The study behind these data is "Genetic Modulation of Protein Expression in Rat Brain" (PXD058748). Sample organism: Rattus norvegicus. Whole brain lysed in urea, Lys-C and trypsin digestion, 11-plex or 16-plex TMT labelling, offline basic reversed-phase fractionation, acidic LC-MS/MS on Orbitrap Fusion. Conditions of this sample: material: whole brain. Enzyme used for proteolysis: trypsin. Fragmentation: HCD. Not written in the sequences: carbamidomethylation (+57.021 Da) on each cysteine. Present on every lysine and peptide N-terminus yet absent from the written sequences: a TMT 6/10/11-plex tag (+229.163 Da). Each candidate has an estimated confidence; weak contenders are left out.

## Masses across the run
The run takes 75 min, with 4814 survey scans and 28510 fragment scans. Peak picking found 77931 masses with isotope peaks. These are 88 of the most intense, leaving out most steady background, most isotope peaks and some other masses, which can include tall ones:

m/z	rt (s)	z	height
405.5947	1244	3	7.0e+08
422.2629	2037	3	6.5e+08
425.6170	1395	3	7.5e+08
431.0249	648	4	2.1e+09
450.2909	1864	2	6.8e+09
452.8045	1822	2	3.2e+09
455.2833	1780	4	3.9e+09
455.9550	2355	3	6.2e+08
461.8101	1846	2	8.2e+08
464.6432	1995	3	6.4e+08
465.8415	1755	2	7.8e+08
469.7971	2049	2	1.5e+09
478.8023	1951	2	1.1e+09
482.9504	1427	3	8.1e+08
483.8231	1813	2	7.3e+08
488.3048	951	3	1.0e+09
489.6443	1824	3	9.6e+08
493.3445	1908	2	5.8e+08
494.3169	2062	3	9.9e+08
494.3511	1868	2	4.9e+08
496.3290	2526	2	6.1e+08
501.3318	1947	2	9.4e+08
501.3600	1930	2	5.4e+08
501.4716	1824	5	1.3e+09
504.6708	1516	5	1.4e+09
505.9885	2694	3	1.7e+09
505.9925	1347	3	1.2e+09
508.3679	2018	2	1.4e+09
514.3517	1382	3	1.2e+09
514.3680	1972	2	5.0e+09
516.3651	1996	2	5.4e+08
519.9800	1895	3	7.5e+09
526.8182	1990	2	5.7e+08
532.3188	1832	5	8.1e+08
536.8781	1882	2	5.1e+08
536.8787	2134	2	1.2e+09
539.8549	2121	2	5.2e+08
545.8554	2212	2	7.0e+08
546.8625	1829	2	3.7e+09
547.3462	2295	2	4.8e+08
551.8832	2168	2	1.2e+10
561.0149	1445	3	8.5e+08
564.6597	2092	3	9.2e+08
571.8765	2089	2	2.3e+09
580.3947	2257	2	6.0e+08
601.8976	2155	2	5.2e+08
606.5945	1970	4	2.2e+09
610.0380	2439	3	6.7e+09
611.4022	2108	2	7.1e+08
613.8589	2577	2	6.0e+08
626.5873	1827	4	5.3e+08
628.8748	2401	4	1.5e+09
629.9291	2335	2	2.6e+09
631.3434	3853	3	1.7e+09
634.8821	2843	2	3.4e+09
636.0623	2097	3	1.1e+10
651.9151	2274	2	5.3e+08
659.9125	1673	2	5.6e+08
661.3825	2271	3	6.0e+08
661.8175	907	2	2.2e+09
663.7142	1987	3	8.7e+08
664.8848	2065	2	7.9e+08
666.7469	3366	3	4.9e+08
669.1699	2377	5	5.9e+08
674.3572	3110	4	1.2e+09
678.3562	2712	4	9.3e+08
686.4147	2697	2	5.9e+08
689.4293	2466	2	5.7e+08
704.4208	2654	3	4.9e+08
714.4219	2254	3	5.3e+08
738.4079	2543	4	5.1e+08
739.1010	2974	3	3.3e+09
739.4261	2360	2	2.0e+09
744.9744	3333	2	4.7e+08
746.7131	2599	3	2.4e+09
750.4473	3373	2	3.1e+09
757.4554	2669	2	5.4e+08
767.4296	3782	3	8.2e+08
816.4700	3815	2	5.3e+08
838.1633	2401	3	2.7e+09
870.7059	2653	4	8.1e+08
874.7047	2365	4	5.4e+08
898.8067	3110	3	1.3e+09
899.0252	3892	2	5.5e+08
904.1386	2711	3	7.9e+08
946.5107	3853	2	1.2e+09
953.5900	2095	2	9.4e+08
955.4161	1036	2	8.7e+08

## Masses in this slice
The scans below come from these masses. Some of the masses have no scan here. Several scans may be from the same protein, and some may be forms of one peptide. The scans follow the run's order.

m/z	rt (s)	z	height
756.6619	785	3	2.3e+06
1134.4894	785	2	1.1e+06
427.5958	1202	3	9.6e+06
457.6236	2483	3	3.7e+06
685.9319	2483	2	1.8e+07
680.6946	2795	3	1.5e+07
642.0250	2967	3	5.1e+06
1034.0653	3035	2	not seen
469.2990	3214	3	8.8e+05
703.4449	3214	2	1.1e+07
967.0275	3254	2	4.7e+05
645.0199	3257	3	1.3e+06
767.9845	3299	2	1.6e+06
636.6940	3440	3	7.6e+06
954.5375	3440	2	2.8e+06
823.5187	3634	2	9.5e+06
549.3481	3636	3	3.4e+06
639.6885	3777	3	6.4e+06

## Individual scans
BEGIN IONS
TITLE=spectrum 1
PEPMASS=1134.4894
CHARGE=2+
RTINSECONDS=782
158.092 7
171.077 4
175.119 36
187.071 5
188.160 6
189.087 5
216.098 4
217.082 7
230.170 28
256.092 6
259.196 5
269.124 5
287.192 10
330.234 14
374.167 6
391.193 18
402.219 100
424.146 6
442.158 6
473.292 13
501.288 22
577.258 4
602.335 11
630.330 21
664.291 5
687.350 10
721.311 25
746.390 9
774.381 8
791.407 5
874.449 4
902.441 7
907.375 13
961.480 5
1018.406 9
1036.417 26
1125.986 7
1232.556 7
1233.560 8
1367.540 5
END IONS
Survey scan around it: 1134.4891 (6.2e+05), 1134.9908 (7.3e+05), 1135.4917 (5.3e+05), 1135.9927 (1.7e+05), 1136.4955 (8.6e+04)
Best candidate: GDVEGSQSQDEGEGSGESER
How sure: secure
Ions assigned:
  158.09 y1-NH3
  175.12 y1
  187.07 int EG
  189.09 int ES-CO
  216.10 int SQ
  217.08 int ES
  230.17 tag ion
  259.20 a1
  287.19 b1
  374.17 y3-NH3
  391.19 y3
  402.22 b2
  473.29 a3
  501.29 b3
  577.26 y5
  602.34 a4
  630.33 b4
  664.29 y6
  687.35 b5
  721.31 y7
  746.39 a6
  774.38 b6
  874.45 a7
  902.44 b7
  907.38 y9
  1018.41 y10-H2O
  1036.42 y10
  1232.56 b10
  1233.56 b10 iso1

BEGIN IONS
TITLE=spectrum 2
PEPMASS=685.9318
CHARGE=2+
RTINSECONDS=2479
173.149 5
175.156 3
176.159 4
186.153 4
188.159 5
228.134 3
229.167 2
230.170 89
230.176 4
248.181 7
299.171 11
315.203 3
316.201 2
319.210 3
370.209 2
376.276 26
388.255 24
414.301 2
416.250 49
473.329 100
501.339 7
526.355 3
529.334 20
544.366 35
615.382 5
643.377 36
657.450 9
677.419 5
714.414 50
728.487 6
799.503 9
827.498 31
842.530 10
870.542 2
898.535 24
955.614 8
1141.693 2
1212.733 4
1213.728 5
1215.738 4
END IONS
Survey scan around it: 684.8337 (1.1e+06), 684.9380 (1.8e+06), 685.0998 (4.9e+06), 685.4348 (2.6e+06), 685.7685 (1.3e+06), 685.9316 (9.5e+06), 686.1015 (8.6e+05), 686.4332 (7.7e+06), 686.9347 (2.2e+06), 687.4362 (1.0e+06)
Best candidate: WINAIAPK
How sure: secure
Ions assigned:
  228.13 int IN
  230.17 tag ion
  299.17 int INA
  370.21 int NAIA
  376.28 y1
  388.26 a1
  416.25 b1
  473.33 y2
  501.34 a2
  526.36 y3-H2O
  529.33 b2
  544.37 y3
  615.38 a3
  643.38 b3
  657.45 y4
  677.42 parent-NH3²⁺
  714.41 b4
  728.49 y5
  799.50 a5
  827.50 b5
  842.53 y6
  870.54 a6
  898.54 b6
  955.61 y7

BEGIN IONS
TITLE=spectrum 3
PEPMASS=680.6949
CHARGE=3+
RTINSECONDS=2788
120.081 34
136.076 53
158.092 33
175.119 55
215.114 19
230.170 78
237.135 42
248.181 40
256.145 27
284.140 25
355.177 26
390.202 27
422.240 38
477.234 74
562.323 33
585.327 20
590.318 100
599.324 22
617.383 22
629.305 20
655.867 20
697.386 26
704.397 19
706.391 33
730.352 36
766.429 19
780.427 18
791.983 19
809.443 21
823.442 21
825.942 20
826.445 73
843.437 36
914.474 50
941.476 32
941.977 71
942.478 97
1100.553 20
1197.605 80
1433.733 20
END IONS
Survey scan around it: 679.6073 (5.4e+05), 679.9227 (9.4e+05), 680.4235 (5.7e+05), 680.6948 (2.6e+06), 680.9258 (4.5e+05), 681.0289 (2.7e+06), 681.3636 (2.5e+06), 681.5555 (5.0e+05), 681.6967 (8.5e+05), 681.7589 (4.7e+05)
Best candidate: CSLPRPWALTFSYGR
How sure: secure
Ions assigned:
  120.08 imm(F)
  136.08 imm(Y)
  158.09 y1-NH3
  175.12 y1
  215.11 y2-NH3
  230.17 tag ion
  256.15 int PW-CO
  284.14 int PW
  355.18 int PWA
  390.20 b1
  422.24 b5²⁺
  477.23 b2
  562.32 a3
  590.32 b3
  599.32 b8²⁺
  629.31 y5
  655.87 b9²⁺
  697.39 b10-H2O²⁺
  706.39 b10²⁺
  730.35 y6
  823.44 b12²⁺
  825.94 y14²⁺
  826.45 b5-NH3
  843.44 y7
  914.47 y8
  1100.55 y9
  1197.61 y10
  1433.73 y12-NH3

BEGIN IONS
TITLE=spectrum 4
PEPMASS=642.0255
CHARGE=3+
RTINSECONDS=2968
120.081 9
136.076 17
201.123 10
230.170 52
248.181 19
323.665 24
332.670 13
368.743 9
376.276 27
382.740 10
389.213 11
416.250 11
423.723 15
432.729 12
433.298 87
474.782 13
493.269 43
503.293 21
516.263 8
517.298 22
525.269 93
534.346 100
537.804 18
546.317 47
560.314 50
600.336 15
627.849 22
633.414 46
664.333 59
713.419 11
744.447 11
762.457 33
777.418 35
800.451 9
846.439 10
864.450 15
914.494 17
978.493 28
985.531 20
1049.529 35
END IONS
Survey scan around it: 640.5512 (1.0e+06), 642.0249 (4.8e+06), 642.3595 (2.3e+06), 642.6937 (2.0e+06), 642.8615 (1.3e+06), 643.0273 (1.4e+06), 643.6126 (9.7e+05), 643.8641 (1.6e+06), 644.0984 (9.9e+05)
Best candidate: WTM[Oxidation]LSNALEVTGK
How sure: secure
Ions assigned:
  201.12 int LS
  230.17 tag ion
  376.28 y1
  416.25 b1
  433.30 y2
  517.30 b2
  534.35 y3
  600.34 b3-CH4SO
  633.41 y4
  664.33 b3
  713.42 b4-CH4SO
  744.45 y5-H2O
  762.46 y5
  777.42 b4
  800.45 b5-CH4SO
  846.44 b5-H2O
  864.45 b5
  914.49 b6-CH4SO
  978.49 b6
  985.53 b7-CH4SO
  1049.53 b7

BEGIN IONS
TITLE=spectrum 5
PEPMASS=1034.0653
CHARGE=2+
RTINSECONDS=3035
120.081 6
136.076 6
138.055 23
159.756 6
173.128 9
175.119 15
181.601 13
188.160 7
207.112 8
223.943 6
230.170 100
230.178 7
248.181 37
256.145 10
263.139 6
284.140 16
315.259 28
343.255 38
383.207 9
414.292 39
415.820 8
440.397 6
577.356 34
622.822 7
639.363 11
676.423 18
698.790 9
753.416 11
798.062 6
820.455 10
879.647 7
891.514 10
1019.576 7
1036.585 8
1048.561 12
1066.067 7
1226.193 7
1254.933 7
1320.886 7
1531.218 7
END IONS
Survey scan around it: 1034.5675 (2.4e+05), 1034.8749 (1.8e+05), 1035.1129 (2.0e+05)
Best candidate: IAYVSQQPWVFSGTVR
How sure: probable
Ions assigned:
  120.08 imm(F)
  136.08 imm(Y)
  175.12 y1
  230.17 tag ion
  315.26 a1
  343.26 b1
  383.21 int PWV
  414.29 b2
  577.36 b3
  676.42 b4
  891.51 b6
  1019.58 b7
  1048.56 y9

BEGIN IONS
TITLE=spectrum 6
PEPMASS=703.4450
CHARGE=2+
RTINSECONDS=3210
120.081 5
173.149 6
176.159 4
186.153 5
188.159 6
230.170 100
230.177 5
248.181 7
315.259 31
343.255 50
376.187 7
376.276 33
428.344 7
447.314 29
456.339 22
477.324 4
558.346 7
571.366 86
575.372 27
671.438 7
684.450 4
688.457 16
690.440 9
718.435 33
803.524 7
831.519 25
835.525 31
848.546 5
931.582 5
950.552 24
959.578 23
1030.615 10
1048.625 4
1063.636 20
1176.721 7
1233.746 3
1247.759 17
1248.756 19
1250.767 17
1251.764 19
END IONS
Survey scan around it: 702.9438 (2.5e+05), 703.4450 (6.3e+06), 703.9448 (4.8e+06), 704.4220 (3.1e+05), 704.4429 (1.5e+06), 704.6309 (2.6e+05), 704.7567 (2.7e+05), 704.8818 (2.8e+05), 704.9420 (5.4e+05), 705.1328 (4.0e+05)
Best candidate: LIDFLQAK
How sure: secure
Ions assigned:
  120.08 imm(F)
  230.17 tag ion
  315.26 a1
  343.26 b1
  376.19 int IDF
  376.28 y1
  428.34 a2
  447.31 y2
  456.34 b2
  558.35 y3-NH3
  571.37 b3
  575.37 y3
  688.46 y4
  690.44 a4
  718.44 b4
  803.52 a5
  831.52 b5
  835.53 y5
  931.58 a6
  950.55 y6
  959.58 b6
  1030.62 b7
  1063.64 y7

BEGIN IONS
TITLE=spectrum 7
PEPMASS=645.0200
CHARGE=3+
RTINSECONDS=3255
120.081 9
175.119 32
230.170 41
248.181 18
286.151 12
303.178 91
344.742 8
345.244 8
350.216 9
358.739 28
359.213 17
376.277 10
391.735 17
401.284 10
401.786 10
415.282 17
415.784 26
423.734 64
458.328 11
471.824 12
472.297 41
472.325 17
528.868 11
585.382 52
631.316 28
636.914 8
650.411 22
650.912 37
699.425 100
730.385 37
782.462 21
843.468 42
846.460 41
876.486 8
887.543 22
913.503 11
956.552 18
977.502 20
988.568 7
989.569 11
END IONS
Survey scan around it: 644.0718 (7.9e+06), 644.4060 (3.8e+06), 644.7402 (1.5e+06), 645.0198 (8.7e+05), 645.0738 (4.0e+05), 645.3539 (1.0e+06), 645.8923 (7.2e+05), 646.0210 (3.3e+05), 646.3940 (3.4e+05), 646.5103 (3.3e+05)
Best candidate: ELINM[Oxidation]MLLVNVDQR
How sure: secure
Ions assigned:
  175.12 y1
  230.17 tag ion
  286.15 y2-NH3
  303.18 y2
  359.21 b1
  472.30 b2
  585.38 b3
  631.32 y5
  699.43 b4
  730.39 y6
  782.46 b5-CH4SO
  843.47 y7
  846.46 b5
  913.50 b6-CH4SO
  956.55 y8
  977.50 b6

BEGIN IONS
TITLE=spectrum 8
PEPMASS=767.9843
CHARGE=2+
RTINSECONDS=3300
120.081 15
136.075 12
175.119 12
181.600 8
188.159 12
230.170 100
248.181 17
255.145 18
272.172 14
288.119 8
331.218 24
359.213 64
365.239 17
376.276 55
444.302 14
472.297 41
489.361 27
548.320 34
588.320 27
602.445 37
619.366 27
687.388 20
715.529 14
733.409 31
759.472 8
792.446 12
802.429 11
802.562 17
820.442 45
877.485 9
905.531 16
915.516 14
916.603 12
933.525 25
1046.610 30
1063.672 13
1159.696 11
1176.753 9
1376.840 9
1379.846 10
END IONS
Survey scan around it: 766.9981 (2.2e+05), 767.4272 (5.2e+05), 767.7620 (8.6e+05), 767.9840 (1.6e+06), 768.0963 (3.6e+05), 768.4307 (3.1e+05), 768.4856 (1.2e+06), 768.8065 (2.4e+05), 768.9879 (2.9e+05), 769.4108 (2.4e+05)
Best candidate: ELFNSILLK
How sure: secure
Ions assigned:
  120.08 imm(F)
  230.17 tag ion
  331.22 a1
  359.21 b1
  376.28 y1
  444.30 a2
  472.30 b2
  489.36 y2
  602.45 y3
  619.37 b3
  715.53 y4
  733.41 b4
  759.47 parent-NH3²⁺
  792.45 a5
  802.43 b5-H2O
  802.56 y5
  820.44 b5
  905.53 a6
  915.52 b6-H2O
  916.60 y6
  933.53 b6
  1046.61 b7
  1063.67 y7
  1159.70 b8
  1176.75 y8

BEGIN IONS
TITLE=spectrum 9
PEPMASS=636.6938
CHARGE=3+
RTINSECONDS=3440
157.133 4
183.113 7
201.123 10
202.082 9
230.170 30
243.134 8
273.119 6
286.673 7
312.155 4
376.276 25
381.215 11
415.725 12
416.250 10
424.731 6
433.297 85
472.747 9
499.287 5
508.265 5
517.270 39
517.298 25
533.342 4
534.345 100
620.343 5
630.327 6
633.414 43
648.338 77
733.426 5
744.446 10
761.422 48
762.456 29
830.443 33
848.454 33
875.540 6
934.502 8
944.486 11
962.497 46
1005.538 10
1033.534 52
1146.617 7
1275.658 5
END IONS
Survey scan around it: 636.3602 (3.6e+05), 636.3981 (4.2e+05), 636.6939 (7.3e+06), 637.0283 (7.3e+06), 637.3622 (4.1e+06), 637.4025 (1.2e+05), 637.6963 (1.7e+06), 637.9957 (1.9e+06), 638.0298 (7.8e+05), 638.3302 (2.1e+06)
Against scan 4, this peptide measures about 16.00 Da lighter. Shared peaks include scan 4's b1, b2, y1, y2, y3, y4 and y5. Shifted by that mass: that scan's b3 to 648.34, b4 to 761.42, b5 to 848.45, b6 to 962.50, b7 to 1033.53.
Best candidate: WTMLSNALEVTGK
How sure: secure
Ions assigned:
  183.11 int LS-H2O
  201.12 int LS
  202.08 int SN
  230.17 tag ion
  243.13 int LE
  273.12 int SNA
  376.28 y1
  416.25 b1
  433.30 y2
  499.29 b2-H2O
  517.30 b2
  534.35 y3
  620.34 a3
  630.33 b3-H2O
  633.41 y4
  648.34 b3
  733.43 a4
  744.45 y5-H2O
  761.42 b4
  762.46 y5
  830.44 b5-H2O
  848.45 b5
  875.54 y6
  934.50 a6
  944.49 b6-H2O
  962.50 b6
  1005.54 a7
  1033.53 b7
  1146.62 b8
  1275.66 b9

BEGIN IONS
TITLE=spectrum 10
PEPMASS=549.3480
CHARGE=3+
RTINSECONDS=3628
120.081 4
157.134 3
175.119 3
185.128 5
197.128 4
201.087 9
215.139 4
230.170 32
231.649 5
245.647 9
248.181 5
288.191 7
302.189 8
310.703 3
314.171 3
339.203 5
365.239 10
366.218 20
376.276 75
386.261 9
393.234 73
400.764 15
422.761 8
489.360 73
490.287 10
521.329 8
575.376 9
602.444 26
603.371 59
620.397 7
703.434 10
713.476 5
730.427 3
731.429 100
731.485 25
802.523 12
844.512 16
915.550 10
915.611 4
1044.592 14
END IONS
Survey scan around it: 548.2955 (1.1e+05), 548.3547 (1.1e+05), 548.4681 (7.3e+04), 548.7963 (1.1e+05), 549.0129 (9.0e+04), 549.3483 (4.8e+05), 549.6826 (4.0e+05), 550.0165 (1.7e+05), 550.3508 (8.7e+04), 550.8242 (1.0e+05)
Best candidate: YPLQLAELLK
How sure: secure
Ions assigned:
  157.13 int LA-CO
  185.13 int LA
  201.09 int AE
  230.17 tag ion
  314.17 int LAE
  339.20 int PLQ
  365.24 a1
  376.28 y1
  393.23 b1
  489.36 y2
  490.29 b2
  575.38 a3
  602.44 y3
  603.37 b3
  703.43 a4
  713.48 y4-H2O
  731.43 b4
  731.49 y4
  802.52 y5
  844.51 b5
  915.55 b6
  915.61 y6
  1044.59 b7

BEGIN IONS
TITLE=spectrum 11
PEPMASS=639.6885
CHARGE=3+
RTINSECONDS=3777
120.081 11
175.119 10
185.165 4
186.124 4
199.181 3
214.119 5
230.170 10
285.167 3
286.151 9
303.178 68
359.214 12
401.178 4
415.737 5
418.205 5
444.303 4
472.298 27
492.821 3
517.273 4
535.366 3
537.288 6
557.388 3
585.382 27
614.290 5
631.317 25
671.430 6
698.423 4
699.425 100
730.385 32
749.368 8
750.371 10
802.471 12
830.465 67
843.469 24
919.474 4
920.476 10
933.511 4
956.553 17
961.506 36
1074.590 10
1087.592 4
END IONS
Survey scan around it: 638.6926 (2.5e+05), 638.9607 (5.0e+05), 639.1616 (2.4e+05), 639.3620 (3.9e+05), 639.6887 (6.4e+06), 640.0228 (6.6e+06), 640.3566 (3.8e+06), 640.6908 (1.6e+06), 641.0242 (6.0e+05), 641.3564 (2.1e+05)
Relative to scan 7, the neutral mass is about 15.99 Da lighter. Recurring here: scan 7's b3, b4, y1, y2, y5, y6, y7 and y8. Moved by the same mass: that scan's b5 to 830.47, b6 to 961.51.
Best candidate: ELINMMLLVNVDQR
How sure: secure
Ions assigned:
  175.12 y1
  186.12 int VN-CO
  214.12 int VN
  230.17 tag ion
  285.17 y2-H2O
  286.15 y2-NH3
  303.18 y2
  359.21 b1
  401.18 y3-NH3
  418.21 y3
  444.30 a2
  472.30 b2
  517.27 y4
  557.39 a3
  585.38 b3
  614.29 y5-NH3
  631.32 y5
  671.43 a4
  699.43 b4
  730.39 y6
  802.47 a5
  830.47 b5
  843.47 y7
  933.51 a6
  956.55 y8
  961.51 b6
  1074.59 b7
  1087.59 y9

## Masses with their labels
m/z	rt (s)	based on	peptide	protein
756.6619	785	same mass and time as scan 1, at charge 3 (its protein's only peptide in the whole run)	GDVEGSQSQDEGEGSGESER	Smc3 (rests on one peptide)
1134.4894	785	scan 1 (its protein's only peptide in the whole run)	GDVEGSQSQDEGEGSGESER	Smc3 (rests on one peptide)
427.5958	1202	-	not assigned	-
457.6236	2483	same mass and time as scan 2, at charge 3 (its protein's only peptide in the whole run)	WINAIAPK	Fam185a (rests on one peptide)
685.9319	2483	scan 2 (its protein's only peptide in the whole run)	WINAIAPK	Fam185a (rests on one peptide)
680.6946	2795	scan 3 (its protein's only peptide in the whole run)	CSLPRPWALTFSYGR	Aldoc (rests on one peptide)
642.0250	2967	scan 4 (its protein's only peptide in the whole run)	WTM[Oxidation]LSNALEVTGK	A1bg (rests on one peptide)
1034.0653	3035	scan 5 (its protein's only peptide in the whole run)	IAYVSQQPWVFSGTVR	Abcc4 (rests on one peptide)
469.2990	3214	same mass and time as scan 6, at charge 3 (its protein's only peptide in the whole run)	LIDFLQAK	Cit (rests on one peptide)
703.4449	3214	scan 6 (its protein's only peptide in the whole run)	LIDFLQAK	Cit (rests on one peptide)
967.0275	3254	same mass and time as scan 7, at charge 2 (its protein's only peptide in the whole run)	ELINM[Oxidation]MLLVNVDQR	Dclk1 (rests on one peptide)
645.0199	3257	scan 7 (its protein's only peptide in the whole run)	ELINM[Oxidation]MLLVNVDQR	Dclk1 (rests on one peptide)
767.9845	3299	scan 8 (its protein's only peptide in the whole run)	ELFNSILLK	Dock4 (rests on one peptide)
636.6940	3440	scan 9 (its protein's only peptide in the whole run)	WTMLSNALEVTGK	A1bg (rests on one peptide)
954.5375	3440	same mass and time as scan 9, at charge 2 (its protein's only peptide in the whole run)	WTMLSNALEVTGK	A1bg (rests on one peptide)
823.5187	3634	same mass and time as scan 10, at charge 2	YPLQLAELLK	Arhgef9
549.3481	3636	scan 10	YPLQLAELLK	Arhgef9
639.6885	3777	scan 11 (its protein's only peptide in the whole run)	ELINMMLLVNVDQR	Dclk1 (rests on one peptide)